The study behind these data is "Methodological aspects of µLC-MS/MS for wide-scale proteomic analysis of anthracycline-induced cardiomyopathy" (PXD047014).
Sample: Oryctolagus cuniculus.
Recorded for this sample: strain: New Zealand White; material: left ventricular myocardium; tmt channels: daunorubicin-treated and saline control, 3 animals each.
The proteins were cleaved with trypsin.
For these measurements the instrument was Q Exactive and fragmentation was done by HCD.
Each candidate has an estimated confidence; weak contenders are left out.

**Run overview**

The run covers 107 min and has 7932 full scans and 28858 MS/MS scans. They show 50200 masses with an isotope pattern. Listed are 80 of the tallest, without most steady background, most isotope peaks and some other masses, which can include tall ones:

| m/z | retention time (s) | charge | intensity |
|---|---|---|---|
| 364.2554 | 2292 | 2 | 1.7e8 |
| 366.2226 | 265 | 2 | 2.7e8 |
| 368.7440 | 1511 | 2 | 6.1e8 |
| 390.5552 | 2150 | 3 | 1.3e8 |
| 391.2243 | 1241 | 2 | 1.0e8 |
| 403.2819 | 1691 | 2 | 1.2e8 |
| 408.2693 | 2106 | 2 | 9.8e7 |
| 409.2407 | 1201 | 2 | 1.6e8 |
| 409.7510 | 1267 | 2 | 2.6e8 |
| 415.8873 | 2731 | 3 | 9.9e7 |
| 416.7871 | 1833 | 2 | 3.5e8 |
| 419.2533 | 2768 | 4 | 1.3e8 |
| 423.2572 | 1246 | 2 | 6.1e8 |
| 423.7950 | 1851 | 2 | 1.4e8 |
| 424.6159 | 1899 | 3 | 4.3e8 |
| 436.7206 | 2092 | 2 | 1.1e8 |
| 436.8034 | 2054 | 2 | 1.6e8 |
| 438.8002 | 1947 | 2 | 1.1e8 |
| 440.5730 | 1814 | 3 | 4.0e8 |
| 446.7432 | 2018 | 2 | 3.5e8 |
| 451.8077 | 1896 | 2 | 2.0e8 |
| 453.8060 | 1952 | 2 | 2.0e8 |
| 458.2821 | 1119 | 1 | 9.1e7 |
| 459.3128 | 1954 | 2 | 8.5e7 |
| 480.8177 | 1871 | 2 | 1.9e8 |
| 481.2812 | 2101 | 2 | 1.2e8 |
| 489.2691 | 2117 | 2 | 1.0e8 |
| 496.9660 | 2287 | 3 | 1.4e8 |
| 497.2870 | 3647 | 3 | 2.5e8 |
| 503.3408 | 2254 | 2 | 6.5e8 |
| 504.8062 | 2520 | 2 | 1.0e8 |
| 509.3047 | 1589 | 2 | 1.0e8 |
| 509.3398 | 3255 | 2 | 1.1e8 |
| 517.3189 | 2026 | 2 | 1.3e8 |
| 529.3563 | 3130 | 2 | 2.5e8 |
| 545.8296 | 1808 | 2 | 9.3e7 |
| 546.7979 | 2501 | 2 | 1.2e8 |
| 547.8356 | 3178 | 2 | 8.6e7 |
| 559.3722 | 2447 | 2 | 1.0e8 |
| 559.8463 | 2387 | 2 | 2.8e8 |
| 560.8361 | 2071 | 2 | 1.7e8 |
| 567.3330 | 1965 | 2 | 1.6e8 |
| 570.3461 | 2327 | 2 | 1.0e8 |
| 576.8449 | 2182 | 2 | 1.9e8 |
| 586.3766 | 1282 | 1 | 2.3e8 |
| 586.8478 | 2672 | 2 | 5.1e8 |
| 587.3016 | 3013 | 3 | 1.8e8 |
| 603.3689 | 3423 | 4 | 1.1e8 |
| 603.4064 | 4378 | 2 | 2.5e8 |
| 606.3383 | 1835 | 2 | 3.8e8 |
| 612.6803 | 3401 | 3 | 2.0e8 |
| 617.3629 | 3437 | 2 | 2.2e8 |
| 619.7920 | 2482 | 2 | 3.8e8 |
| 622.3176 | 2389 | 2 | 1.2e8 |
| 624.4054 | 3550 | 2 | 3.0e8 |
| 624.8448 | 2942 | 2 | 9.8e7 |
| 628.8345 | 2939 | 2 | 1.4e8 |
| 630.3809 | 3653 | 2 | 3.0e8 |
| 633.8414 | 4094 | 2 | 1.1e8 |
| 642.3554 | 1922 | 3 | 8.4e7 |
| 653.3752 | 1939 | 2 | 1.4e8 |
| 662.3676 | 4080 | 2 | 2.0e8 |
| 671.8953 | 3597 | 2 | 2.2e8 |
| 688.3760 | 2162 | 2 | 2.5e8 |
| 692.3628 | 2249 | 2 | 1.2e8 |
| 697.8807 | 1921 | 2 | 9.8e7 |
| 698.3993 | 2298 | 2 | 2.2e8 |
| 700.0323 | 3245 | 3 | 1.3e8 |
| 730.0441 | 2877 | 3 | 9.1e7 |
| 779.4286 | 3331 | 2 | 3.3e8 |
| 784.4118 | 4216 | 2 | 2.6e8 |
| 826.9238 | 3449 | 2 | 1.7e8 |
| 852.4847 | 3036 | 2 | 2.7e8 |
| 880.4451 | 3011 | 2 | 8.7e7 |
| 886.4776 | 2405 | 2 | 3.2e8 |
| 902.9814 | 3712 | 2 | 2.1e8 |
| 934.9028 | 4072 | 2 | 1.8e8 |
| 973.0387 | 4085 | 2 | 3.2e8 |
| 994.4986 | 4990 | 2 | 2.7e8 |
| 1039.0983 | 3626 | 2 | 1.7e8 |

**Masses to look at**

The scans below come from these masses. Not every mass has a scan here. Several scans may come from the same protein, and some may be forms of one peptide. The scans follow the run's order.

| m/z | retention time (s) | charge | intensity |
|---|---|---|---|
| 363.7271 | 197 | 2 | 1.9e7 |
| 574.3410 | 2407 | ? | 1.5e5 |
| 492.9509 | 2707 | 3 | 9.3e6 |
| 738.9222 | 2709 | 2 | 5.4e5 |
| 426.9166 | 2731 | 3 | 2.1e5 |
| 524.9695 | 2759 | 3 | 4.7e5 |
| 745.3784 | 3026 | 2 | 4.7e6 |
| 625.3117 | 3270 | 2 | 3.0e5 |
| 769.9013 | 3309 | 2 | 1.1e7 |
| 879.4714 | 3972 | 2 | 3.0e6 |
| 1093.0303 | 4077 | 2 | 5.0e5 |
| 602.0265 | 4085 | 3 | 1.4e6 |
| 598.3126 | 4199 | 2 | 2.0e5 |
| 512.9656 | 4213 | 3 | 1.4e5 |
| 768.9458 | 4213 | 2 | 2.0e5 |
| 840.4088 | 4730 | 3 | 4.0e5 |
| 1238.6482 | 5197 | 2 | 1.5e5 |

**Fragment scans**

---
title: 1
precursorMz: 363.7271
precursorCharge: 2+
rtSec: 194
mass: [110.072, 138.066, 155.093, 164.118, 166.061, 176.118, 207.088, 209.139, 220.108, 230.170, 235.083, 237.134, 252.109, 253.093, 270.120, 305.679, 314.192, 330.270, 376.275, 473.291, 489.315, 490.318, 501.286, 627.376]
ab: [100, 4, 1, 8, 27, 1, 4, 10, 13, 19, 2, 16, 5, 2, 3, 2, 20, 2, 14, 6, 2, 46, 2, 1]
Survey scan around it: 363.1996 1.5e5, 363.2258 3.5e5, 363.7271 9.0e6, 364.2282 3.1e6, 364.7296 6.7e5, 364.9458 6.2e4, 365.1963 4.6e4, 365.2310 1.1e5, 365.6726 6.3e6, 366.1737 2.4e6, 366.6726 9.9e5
Labelled peaks: none made
Peptide candidates: none found

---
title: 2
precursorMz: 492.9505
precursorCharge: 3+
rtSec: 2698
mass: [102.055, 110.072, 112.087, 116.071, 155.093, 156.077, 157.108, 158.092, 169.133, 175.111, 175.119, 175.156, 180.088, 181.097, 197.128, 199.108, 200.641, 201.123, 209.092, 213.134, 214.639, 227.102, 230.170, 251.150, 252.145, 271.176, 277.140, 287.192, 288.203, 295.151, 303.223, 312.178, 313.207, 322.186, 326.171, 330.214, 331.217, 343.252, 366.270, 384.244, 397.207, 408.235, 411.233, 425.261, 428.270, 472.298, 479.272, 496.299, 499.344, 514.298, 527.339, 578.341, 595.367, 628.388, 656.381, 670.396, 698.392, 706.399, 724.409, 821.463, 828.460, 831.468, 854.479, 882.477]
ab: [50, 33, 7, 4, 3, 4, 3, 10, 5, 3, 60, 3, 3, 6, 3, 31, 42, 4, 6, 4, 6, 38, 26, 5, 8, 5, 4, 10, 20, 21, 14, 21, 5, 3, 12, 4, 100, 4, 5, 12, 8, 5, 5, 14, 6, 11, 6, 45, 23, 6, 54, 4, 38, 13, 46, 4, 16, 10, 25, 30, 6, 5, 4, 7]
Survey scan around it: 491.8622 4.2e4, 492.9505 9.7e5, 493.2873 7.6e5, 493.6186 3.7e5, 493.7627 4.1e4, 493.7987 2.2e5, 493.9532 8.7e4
Labelled peaks: 175.12 (y1 +R), 312.18 (y2 +H), 425.26 (y3 +I), 213.13 (y3^2), 496.30 (y4 +A), 595.37 (y5 +V), 724.41 (y6 +E), 821.46 (y7 +P), 411.23 (y7^2), 331.22 (b1 +[+229.1629]-T), 428.27 (b2 +P), 527.34 (b3 +V), 656.38 (b4 +E), 882.48 (b6 +PE), 157.11 (y1-18), 158.09 (y1-17), 295.15 (y2-17), 408.24 (y3-17), 479.27 (y4-17), 578.34 (y5-17), 706.40 (y6-18), 303.22 (a1), 499.34 (a3), 628.39 (a4), 854.48 (a6), 169.13 (int. PV-28), 197.13 (int. PV), 199.11 (int. EP-28), 209.09 (int. EP-18), 227.10 (int. EP), 251.15 (int. IH), 322.19 (int. AIH), 326.17 (int. PVE), 397.21 (int. PEVA), 102.06 (imm. E), 110.07 (imm. H), 112.09 (imm. R-17), 230.17 (cleaved tag)
Peptide candidates:
- [+229.1629]-TPVEPEVAIHR | 99%
Protein: Small ribosomal subunit protein uS10 (RPS20, G1SIZ2)

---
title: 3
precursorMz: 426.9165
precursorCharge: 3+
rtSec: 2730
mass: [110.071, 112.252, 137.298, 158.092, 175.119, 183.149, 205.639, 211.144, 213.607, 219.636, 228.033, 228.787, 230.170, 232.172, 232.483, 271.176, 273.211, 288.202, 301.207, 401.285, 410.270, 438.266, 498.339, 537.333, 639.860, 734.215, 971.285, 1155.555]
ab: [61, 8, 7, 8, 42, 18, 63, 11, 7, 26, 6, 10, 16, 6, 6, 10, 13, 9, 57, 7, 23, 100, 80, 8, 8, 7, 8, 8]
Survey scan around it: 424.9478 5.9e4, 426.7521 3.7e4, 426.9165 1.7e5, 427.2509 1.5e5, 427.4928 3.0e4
Labelled peaks: 175.12 (y1 +R), 288.20 (y2 +L), 401.29 (y3 +L), 498.34 (y4 +P), 301.21 (b1 +[+229.1629]-A), 438.27 (b2 +H), 219.64 (b2^2), 537.33 (b3 +V), 158.09 (y1-17), 271.18 (y2-17), 273.21 (a1), 410.27 (a2), 183.15 (int. PL-28), 211.14 (int. PL), 110.07 (imm. H), 230.17 (cleaved tag)
Peptide candidates:
- [+229.1629]-AHVEDPLLR | 99%
Protein: A-kinase anchor protein 6 (AKAP6, G1T6X5)

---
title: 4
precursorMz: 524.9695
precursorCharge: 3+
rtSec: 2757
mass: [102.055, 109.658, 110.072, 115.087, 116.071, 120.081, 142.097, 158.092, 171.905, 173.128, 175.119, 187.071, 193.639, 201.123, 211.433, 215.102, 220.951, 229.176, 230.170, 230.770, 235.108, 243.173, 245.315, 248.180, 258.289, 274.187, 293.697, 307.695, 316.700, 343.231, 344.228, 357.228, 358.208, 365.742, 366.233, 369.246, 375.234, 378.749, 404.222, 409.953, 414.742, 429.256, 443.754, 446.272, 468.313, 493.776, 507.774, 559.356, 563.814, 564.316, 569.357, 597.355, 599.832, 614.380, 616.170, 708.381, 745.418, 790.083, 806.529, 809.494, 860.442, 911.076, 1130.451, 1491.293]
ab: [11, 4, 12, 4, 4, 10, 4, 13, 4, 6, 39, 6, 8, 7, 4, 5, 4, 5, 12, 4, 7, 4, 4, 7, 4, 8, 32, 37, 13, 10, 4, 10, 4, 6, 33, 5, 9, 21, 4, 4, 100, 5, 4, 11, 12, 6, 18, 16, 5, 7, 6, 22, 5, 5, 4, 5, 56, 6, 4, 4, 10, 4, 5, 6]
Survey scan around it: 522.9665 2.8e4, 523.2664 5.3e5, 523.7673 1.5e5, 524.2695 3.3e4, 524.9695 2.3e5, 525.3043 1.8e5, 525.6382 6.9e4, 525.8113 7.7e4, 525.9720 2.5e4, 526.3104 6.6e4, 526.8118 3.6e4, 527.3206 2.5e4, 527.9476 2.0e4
Labelled peaks: 175.12 (y1 +R), 274.19 (y2 +V), 375.23 (y3 +T), 446.27 (y4 +A), 559.36 (y5 +L), 745.42 (y7 +GE), 860.44 (y8 +N[+0.9840]), 193.64 (b1^2 +[+229.1629]-R), 243.17 (b2^2 +V), 614.38 (b3 +E), 307.70 (b3^2), 357.23 (b4^2 +V), 414.74 (b5^2 +N[+0.9840]), 507.77 (b7^2 +GE), 564.32 (b8^2 +L), 599.83 (b9^2 +A), 158.09 (y1-17), 358.21 (y3-17), 468.31 (b2-17), 597.36 (b3-17), 173.13 (int. TV-28), 187.07 (int. GE), 201.12 (int. TV), 215.10 (int. VN[+0.9840]), 102.06 (imm. E), 230.17 (cleaved tag)
Peptide candidates:
- [+229.1629]-RVEVN[+0.9840]GELATVR | 99%
Protein: Tubulin-specific chaperone E (TBCE, G1TDT3)

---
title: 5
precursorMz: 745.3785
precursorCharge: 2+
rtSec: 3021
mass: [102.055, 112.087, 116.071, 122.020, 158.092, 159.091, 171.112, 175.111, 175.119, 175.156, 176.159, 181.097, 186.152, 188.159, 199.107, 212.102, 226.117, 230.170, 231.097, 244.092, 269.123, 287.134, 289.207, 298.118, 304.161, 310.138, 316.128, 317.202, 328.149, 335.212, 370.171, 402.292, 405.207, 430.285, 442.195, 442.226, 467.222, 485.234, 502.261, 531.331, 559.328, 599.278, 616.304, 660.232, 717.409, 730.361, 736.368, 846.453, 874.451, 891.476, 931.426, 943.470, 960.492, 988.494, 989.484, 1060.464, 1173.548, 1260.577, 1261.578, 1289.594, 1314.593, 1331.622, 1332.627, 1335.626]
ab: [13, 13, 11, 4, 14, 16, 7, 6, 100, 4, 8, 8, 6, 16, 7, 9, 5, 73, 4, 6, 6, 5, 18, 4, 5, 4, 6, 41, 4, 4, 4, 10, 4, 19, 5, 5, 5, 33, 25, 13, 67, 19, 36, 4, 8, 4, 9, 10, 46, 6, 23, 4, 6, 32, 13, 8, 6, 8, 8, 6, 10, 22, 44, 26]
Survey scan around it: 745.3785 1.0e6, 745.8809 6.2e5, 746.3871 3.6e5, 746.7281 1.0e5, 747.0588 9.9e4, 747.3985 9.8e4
Labelled peaks: 175.12 (y1 +R), 304.16 (y2 +E), 405.21 (y3 +T), 502.26 (y4 +P), 616.30 (y5 +N), 931.43 (y7 +WE), 1060.46 (y8 +E), 1173.55 (y9 +L), 317.20 (b1 +[+229.1629]-S), 430.29 (b2 +L), 559.33 (b3 +E), 874.45 (b5 +WE), 988.49 (b6 +N), 158.09 (y1-17), 287.13 (y2-17), 485.23 (y4-17), 599.28 (y5-17), 289.21 (a1), 402.29 (a2), 531.33 (a3), 846.45 (a5), 960.49 (a6), 736.37 (p-18^2), 171.11 (int. PT-28), 181.10 (int. PT-18), 199.11 (int. PT), 212.10 (int. NP), 231.10 (int. TE), 244.09 (int. EN), 298.12 (int. EW-18), 310.14 (int. PTE-18), 316.13 (int. EW), 328.15 (int. PTE), 442.20 (int. ENPT), 102.06 (imm. E), 112.09 (imm. R-17), 159.09 (imm. W), 230.17 (cleaved tag)
Peptide candidates:
- [+229.1629]-SLEWENPTER | 99%
Protein: Glycogen debranching enzyme (AGL, P35574)

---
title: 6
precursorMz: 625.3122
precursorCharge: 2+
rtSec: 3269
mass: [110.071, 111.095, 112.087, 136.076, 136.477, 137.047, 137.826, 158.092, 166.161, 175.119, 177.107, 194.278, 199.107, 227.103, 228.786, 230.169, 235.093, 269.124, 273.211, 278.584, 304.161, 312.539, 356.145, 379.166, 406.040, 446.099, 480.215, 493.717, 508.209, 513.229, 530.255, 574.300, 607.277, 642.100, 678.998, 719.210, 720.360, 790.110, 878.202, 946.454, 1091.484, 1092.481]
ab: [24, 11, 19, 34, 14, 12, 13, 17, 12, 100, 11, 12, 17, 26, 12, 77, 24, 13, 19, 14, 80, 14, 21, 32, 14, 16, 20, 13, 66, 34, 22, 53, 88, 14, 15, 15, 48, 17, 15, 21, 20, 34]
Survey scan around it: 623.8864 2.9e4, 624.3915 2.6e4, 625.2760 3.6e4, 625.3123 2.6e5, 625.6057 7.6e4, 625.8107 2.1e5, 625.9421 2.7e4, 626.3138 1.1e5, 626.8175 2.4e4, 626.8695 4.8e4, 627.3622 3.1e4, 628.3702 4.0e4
Labelled peaks: 175.12 (y1 +R), 304.16 (y2 +E), 530.26 (y4 +PE), 379.17 (b1 +[+229.1629]-C[+45.9877]), 508.21 (b2 +E), 607.28 (b3 +V), 720.36 (b4 +L), 946.45 (b6 +PE), 158.09 (y1-17), 513.23 (y4-17), 480.22 (a2), 199.11 (int. PE-28), 227.10 (int. PE), 356.15 (int. PEE), 112.09 (imm. R-17), 230.17 (cleaved tag)
Peptide candidates:
- [+229.1629]-C[+45.9877]EVLPEER | 90%
Protein: Tubulin-specific chaperone E (TBCE, G1TDT3)

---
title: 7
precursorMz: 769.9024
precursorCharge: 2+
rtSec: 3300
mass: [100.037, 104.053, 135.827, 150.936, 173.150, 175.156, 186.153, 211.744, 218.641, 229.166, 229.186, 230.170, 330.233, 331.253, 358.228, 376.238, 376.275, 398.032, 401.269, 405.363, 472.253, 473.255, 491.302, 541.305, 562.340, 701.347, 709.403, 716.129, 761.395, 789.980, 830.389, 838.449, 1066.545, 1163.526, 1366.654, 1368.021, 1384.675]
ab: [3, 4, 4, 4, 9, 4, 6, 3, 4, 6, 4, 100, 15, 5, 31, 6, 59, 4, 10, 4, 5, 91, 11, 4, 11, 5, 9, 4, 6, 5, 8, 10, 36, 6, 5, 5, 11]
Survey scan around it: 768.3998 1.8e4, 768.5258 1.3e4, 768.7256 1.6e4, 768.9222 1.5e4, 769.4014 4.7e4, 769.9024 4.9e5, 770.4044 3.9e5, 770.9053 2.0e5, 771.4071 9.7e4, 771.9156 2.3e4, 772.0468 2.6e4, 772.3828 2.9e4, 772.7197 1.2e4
Labelled peaks: 376.28 (y1 +K[+229.1629]), 491.30 (y2 +D), 562.34 (y3 +A), 709.40 (y4 +F), 838.45 (y5 +E), 1066.55 (y7 +PM), 358.23 (b1 +[+229.1629]-Q), 473.26 (b2 +D), 701.35 (b4 +PM), 830.39 (b5 +E), 1163.53 (b8 +FAD), 330.23 (a1), 104.05 (imm. M), 230.17 (cleaved tag)
Peptide candidates:
- [+229.1629]-QDPMEFADK[+229.1629] | 99%
Protein: Vitamin D-binding protein (GC, P53789)

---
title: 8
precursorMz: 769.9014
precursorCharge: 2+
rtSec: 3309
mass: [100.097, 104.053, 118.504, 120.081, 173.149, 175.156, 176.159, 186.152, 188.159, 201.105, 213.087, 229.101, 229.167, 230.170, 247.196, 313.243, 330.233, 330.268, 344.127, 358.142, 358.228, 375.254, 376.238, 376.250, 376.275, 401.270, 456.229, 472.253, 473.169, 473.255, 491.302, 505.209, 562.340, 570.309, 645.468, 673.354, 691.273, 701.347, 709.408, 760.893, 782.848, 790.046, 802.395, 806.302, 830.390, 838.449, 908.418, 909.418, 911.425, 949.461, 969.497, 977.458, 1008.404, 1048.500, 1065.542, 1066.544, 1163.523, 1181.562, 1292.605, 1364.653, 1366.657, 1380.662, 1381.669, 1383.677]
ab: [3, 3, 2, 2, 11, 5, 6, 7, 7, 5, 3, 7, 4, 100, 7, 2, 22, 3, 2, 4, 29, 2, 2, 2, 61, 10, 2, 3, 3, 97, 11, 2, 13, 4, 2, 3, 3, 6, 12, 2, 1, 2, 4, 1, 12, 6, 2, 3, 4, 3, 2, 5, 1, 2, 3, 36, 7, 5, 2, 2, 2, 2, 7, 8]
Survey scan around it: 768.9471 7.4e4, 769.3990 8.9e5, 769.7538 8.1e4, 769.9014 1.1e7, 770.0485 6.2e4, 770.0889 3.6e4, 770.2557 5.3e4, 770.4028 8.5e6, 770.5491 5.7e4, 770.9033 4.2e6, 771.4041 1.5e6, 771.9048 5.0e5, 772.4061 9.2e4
The same precursor as scan 7 and at about the same time. Recurring here: that scan's b5, b8, y1, y2, y3, y4, y5 and y7.
Labelled peaks: 376.28 (y1 +K[+229.1629]), 491.30 (y2 +D), 562.34 (y3 +A), 709.41 (y4 +F), 838.45 (y5 +E), 969.50 (y6 +M), 1066.54 (y7 +P), 1181.56 (y8 +D), 358.23 (b1 +[+229.1629]-Q), 473.26 (b2 +D), 570.31 (b3 +P), 701.35 (b4 +M), 830.39 (b5 +E), 977.46 (b6 +F), 1048.50 (b7 +A), 1163.52 (b8 +D), 456.23 (b2-17), 330.23 (a1), 673.35 (a4), 802.40 (a5), 949.46 (a6), 760.89 (p-18^2), 201.11 (int. PM-28), 213.09 (int. DP), 229.10 (int. PM), 344.13 (int. DPM), 358.14 (int. PME), 473.17 (int. DPME), 505.21 (int. PMEF), 691.27 (int. PMEFAD), 104.05 (imm. M), 120.08 (imm. F), 230.17 (cleaved tag)
Peptide candidates:
- [+229.1629]-QDPMEFADK[+229.1629] | 99%
Protein: Vitamin D-binding protein (GC, P53789)

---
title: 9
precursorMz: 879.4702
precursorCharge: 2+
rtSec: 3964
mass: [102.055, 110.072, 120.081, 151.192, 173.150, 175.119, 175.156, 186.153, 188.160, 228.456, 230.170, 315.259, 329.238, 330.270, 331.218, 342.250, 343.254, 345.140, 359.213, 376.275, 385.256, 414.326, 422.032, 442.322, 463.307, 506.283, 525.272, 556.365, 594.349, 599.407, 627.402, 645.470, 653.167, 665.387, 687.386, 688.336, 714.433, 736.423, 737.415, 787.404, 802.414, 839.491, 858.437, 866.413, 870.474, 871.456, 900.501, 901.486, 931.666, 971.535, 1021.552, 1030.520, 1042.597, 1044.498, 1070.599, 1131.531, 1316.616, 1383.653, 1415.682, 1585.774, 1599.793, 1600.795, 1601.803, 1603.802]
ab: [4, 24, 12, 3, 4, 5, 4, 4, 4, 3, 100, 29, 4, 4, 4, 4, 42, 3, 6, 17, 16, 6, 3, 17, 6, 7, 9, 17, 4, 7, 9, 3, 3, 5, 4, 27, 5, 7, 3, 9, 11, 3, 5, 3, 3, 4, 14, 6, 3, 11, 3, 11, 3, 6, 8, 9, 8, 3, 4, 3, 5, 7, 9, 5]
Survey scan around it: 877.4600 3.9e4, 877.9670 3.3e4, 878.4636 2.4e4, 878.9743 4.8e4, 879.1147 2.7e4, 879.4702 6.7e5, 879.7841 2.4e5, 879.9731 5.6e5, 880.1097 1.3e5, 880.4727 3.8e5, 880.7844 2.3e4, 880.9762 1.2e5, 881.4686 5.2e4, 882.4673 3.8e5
Labelled peaks: 376.28 (y1 +K[+229.1629]), 525.27 (y2 +C[+45.9877]), 688.34 (y3 +Y), 787.40 (y4 +V), 858.44 (y5 +A), 1044.50 (y7 +GE), 1131.53 (y8 +S), 1316.62 (y10 +NA), 1415.68 (y11 +V), 343.25 (b1 +[+229.1629]-L), 442.32 (b2 +V), 556.37 (b3 +N), 627.40 (b4 +A), 714.43 (b5 +S), 900.50 (b7 +GE), 971.54 (b8 +A), 1070.60 (b9 +V), 315.26 (a1), 414.33 (a2), 599.41 (a4), 345.14 (int. ASGE), 102.06 (imm. E), 230.17 (cleaved tag)
Peptide candidates:
- [+229.1629]-LVNASGEAVYC[+45.9877]K[+229.1629] | 99%
Protein: Catalase (CAT, A0A5F9C2R4)

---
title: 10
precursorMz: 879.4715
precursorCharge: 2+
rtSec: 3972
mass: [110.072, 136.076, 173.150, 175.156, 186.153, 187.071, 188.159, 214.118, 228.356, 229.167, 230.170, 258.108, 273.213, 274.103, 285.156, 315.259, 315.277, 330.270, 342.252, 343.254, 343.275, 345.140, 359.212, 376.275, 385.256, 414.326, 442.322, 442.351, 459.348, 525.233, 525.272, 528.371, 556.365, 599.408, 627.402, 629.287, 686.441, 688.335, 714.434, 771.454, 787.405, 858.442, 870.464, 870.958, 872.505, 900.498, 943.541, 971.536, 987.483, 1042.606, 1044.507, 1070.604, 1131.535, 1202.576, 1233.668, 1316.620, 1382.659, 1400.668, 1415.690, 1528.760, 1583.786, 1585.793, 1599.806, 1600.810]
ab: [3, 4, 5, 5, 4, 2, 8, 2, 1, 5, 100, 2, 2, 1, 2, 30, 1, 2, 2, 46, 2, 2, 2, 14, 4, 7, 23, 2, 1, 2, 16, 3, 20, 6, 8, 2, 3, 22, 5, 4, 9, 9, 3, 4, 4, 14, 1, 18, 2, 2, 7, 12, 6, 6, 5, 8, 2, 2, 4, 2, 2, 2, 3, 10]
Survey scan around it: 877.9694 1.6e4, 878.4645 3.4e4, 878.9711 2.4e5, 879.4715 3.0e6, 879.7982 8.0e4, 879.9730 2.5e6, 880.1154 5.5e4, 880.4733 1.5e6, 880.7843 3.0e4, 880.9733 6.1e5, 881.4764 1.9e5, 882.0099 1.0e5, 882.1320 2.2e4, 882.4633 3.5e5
The same precursor as scan 9 and at about the same time. Recurring here: scan 9's y2, y3, y4, y5, y7, y8, y10 and y11.
Labelled peaks: 376.28 (y1 +K[+229.1629]), 525.27 (y2 +C[+45.9877]), 688.34 (y3 +Y), 787.41 (y4 +V), 858.44 (y5 +A), 987.48 (y6 +E), 1044.51 (y7 +G), 1131.54 (y8 +S), 1202.58 (y9 +A), 1316.62 (y10 +N), 1415.69 (y11 +V), 343.25 (b1 +[+229.1629]-L), 442.32 (b2 +V), 556.37 (b3 +N), 627.40 (b4 +A), 714.43 (b5 +S), 771.45 (b6 +G), 900.50 (b7 +E), 971.54 (b8 +A), 1070.60 (b9 +V), 1233.67 (b10 +Y), 1382.66 (b11 +C[+45.9877]), 315.26 (a1), 414.33 (a2), 528.37 (a3), 599.41 (a4), 686.44 (a5), 872.51 (a7), 943.54 (a8), 1042.61 (a9), 870.46 (p-18^2), 870.96 (p-17^2), 187.07 (int. GE), 214.12 (int. VN), 258.11 (int. GEA), 274.10 (int. SGE), 285.16 (int. VNA), 345.14 (int. ASGE), 136.08 (imm. Y), 230.17 (cleaved tag)
Peptide candidates:
- [+229.1629]-LVNASGEAVYC[+45.9877]K[+229.1629] | 99%
Protein: Catalase (CAT, A0A5F9C2R4)

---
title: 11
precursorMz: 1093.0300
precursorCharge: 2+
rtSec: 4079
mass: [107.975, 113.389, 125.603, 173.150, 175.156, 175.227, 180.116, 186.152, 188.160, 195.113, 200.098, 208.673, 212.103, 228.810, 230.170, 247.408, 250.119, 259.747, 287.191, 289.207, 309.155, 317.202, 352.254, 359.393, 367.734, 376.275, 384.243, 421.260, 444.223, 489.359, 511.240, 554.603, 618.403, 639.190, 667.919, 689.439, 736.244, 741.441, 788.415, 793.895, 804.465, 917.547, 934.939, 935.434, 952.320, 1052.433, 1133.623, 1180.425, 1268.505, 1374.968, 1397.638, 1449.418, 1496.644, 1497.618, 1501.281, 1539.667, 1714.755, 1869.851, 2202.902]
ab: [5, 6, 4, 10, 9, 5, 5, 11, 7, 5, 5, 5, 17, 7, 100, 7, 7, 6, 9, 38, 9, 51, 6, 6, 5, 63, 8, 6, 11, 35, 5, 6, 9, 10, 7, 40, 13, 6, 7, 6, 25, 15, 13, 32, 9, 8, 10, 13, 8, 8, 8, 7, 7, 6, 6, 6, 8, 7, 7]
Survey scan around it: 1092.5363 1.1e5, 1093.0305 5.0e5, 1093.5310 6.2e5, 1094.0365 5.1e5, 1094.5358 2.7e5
Labelled peaks: 376.28 (y1 +K[+229.1629]), 489.36 (y2 +I), 618.40 (y3 +E), 689.44 (y4 +A), 804.47 (y5 +D), 917.55 (y6 +I), 1133.62 (y8 +SE), 1397.64 (y10 +C[+45.9877]D), 934.94 (y14^2), 317.20 (b1 +[+229.1629]-S), 788.42 (b5), 1052.43 (b7 +C[+45.9877]D), 1268.51 (b9 +SE), 289.21 (a1), 195.11 (int. PP), 212.10 (int. PN), 309.16 (int. PPN), 639.19 (int. PNYC[+45.9877]D), 736.24 (int. PPNYC[+45.9877]D), 230.17 (cleaved tag)
Peptide candidates:
- [+229.1629]-SPPNYC[+45.9877]DSEIDAEIK[+229.1629] | 99%
Protein: Vitamin D-binding protein (GC, P53789)

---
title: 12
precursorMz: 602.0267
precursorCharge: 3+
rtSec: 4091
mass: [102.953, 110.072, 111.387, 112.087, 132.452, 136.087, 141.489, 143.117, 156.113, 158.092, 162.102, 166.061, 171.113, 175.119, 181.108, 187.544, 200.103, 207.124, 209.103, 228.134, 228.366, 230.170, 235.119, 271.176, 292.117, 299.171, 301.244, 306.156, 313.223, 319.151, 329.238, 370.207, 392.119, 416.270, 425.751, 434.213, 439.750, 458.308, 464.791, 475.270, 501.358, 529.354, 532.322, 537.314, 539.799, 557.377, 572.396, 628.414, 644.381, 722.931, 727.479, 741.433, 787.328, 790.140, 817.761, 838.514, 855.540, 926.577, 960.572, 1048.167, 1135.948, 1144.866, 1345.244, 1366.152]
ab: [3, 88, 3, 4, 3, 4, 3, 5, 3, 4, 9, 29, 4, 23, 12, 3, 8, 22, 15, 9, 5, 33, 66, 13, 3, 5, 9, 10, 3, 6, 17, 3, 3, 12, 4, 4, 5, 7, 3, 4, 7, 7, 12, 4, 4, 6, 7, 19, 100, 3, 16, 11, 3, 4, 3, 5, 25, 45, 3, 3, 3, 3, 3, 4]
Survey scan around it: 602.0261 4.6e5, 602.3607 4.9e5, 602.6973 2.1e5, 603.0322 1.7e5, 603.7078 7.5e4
Labelled peaks: 175.12 (y1 +R), 458.31 (y4 +GIL), 557.38 (y5 +V), 628.41 (y6 +A), 727.48 (y7 +V), 855.54 (y8 +Q), 926.58 (y9 +A), 532.32 (y10^2 +H), 329.24 (b1 +[+229.1629]-V), 416.27 (b2 +S), 529.35 (b3 +L), 644.38 (b4 +D), 741.43 (b5 +P), 439.75 (b6^2 +H), 475.27 (b7^2 +A), 158.09 (y1-17), 271.18 (y2-17), 838.51 (y8-17), 301.24 (a1), 501.36 (a3), 143.12 (int. VA-28), 171.11 (int. VA), 181.11 (int. HA-28), 200.10 (int. AQ), 207.12 (int. PH-28), 209.10 (int. HA), 228.13 (int. QV), 235.12 (int. PH), 299.17 (int. AQV), 306.16 (int. PHA), 370.21 (int. AQVA), 434.21 (int. PHAQ), 110.07 (imm. H), 112.09 (imm. R-17), 230.17 (cleaved tag)
Peptide candidates:
- [+229.1629]-VSLDPHAQVAVGILR | 99%
Protein: Glycogen debranching enzyme (AGL, P35574)

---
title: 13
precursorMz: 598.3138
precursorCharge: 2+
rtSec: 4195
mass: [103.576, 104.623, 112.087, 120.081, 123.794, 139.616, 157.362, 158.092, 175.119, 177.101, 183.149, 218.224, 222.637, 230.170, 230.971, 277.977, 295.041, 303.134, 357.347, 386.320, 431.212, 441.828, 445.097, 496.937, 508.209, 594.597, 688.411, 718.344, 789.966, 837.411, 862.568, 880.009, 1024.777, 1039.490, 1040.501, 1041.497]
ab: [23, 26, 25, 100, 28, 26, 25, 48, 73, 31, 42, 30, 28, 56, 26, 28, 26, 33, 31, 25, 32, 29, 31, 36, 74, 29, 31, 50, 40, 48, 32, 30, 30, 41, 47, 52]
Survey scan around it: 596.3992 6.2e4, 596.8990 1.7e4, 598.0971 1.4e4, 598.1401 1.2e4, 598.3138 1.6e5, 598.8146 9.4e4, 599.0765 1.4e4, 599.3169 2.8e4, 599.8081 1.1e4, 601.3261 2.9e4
Labelled peaks: 175.12 (y1 +R), 688.41 (y6), 837.41 (y7 +C[+45.9877]), 508.21 (b2 +[+229.1629]-EC[+45.9877]), 718.34 (b4 +PI), 158.09 (y1-17), 112.09 (imm. R-17), 120.08 (imm. F), 230.17 (cleaved tag)
Peptide candidates:
- [+229.1629]-EC[+45.9877]PIVGFR | 75%
- anything else | 25%
Protein: Utrophin (UTRN, G1T8R3), if the peptide is right

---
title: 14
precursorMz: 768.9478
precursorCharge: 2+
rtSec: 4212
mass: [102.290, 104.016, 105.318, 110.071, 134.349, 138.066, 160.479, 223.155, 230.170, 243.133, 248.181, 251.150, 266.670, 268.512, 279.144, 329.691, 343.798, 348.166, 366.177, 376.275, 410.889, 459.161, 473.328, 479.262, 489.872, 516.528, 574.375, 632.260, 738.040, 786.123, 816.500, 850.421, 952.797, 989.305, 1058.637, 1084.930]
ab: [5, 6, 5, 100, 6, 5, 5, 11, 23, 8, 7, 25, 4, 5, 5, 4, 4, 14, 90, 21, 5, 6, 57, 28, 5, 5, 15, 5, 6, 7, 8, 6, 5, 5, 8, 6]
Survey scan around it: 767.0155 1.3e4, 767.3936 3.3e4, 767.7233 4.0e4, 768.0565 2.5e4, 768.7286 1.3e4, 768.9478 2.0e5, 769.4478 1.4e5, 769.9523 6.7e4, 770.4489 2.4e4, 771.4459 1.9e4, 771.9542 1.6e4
Labelled peaks: 376.28 (y1 +K[+229.1629]), 473.33 (y2 +P), 574.38 (y3 +T), 816.50 (y5 +EI), 1058.64 (y7 +LE), 366.18 (b3 +DLH), 479.26 (b4 +L), 348.17 (b3-18), 223.16 (int. LH-28), 243.13 (int. LE), 251.15 (int. LH), 110.07 (imm. H), 230.17 (cleaved tag)
Peptide candidates:
- DLHLLEEITPK[+229.1629] | 99%
Protein: Utrophin (UTRN, G1T8R3)

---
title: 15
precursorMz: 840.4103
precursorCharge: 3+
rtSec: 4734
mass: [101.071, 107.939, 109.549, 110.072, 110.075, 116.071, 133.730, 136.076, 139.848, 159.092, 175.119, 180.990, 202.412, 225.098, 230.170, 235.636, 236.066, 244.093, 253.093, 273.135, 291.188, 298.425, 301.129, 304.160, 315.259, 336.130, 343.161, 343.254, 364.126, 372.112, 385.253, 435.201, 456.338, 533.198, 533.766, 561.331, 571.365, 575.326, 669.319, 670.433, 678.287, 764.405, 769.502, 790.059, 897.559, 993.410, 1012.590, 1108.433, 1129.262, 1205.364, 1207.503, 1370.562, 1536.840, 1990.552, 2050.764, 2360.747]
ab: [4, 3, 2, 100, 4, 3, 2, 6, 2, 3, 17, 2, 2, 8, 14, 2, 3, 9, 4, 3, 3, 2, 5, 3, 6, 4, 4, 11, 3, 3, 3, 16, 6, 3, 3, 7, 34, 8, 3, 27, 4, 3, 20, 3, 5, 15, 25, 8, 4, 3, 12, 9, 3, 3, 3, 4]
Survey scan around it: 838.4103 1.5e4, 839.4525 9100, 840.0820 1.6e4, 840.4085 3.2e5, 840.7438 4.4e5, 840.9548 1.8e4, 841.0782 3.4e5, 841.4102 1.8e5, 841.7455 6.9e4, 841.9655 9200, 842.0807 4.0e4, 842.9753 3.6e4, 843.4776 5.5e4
Labelled peaks: 175.12 (y1 +R), 304.16 (y2 +E), 435.20 (y3 +M), 678.29 (y5 +QD), 993.41 (y7 +WE), 1108.43 (y8 +D), 1207.50 (y9 +V), 1370.56 (y10 +Y), 343.25 (b1 +[+229.1629]-I), 456.34 (b2 +I), 571.37 (b3 +D), 670.43 (b4 +V), 769.50 (b5 +V), 897.56 (b6 +Q), 1012.59 (b7 +D), 575.33 (b8^2 +H), 533.20 (y4-17), 315.26 (a1), 225.10 (int. DH-28), 244.09 (int. QD), 253.09 (int. DH), 273.14 (int. HY-28), 301.13 (int. HY), 343.16 (int. VQD), 101.07 (imm. Q), 110.07 (imm. H), 136.08 (imm. Y), 159.09 (imm. W), 230.17 (cleaved tag)
Peptide candidates:
- [+229.1629]-IIDVVQDHYVDWEQDMER | 99%
Protein: Man1/Src1-like C-terminal domain-containing protein (A0A5F9DN06)

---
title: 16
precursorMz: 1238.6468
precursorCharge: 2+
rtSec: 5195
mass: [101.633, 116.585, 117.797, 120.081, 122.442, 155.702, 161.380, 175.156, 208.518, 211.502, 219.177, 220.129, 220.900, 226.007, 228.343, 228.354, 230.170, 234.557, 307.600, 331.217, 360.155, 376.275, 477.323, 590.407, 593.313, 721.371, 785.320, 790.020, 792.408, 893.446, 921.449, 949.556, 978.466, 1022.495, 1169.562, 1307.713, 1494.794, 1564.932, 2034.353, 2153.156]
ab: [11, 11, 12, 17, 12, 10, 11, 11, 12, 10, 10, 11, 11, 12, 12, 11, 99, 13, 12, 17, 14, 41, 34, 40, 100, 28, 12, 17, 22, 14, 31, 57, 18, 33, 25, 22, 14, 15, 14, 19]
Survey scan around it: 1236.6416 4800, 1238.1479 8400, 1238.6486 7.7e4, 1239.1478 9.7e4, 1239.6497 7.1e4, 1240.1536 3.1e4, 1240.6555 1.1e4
Labelled peaks: 376.28 (y1 +K[+229.1629]), 477.32 (y2 +T), 590.41 (y3 +L), 949.56 (y6 +PFD), 1307.71 (y9 +PFN), 331.22 (b1 +[+229.1629]-T), 593.31 (b3 +FD), 721.37 (b4 +Q), 792.41 (b5 +A), 921.45 (b6 +E), 1022.50 (b7 +T), 1169.56 (b8 +F), 360.16 (int. PFD), 120.08 (imm. F), 230.17 (cleaved tag)
Peptide candidates:
- [+229.1629]-TFDQAETFPFNPFDLTK[+229.1629] | 99%
Protein: Catalase (CAT, A0A5F9C2R4)

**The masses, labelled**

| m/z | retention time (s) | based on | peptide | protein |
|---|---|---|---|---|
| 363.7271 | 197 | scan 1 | unlabelled | - |
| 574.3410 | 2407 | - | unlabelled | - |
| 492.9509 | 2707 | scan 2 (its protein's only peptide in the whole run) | [+229.1629]-TPVEPEVAIHR | RPS20 (rests on one peptide) |
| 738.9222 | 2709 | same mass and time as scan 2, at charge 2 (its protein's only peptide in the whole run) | [+229.1629]-TPVEPEVAIHR | RPS20 (rests on one peptide) |
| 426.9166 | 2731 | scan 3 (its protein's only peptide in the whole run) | [+229.1629]-AHVEDPLLR | AKAP6 (rests on one peptide) |
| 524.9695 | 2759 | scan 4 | [+229.1629]-RVEVN[+0.9840]GELATVR | TBCE |
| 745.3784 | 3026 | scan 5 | [+229.1629]-SLEWENPTER | AGL |
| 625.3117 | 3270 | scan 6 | [+229.1629]-C[+45.9877]EVLPEER | TBCE |
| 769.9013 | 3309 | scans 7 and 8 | [+229.1629]-QDPMEFADK[+229.1629] | GC |
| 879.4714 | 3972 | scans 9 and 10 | [+229.1629]-LVNASGEAVYC[+45.9877]K[+229.1629] | CAT |
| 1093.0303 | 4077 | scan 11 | [+229.1629]-SPPNYC[+45.9877]DSEIDAEIK[+229.1629] | GC |
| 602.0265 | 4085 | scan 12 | [+229.1629]-VSLDPHAQVAVGILR | AGL |
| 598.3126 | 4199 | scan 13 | [+229.1629]-EC[+45.9877]PIVGFR (uncertain) | UTRN, if the peptide is right |
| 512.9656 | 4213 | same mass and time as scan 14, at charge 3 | DLHLLEEITPK[+229.1629] | UTRN |
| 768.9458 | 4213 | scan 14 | DLHLLEEITPK[+229.1629] | UTRN |
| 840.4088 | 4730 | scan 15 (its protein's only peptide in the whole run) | [+229.1629]-IIDVVQDHYVDWEQDMER | Man1/Src1-like C-terminal domain-containing protein (A0A5F9DN06) (rests on one peptide) |
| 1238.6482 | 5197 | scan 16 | [+229.1629]-TFDQAETFPFNPFDLTK[+229.1629] | CAT |

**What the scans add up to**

- Scans 4 and 6: 2 peptides of Tubulin-specific chaperone E (TBCE, G1TDT3). These scans cover residues 13-24 and 375-382 of its 531 residues.
- Scans 5 and 12: 2 peptides of Glycogen debranching enzyme (AGL, P35574). These scans cover residues 87-96 and 873-887 of its 1555 residues.
- Scans 7, 8 and 11: 2 peptides of Vitamin D-binding protein (GC, P53789). These scans cover residues 150-158 and 457-471 of its 476 residues.
- Scans 9, 10 and 16: 2 peptides of Catalase (CAT, A0A5F9C2R4). These scans cover residues 234-245 and 297-313 of its 539 residues.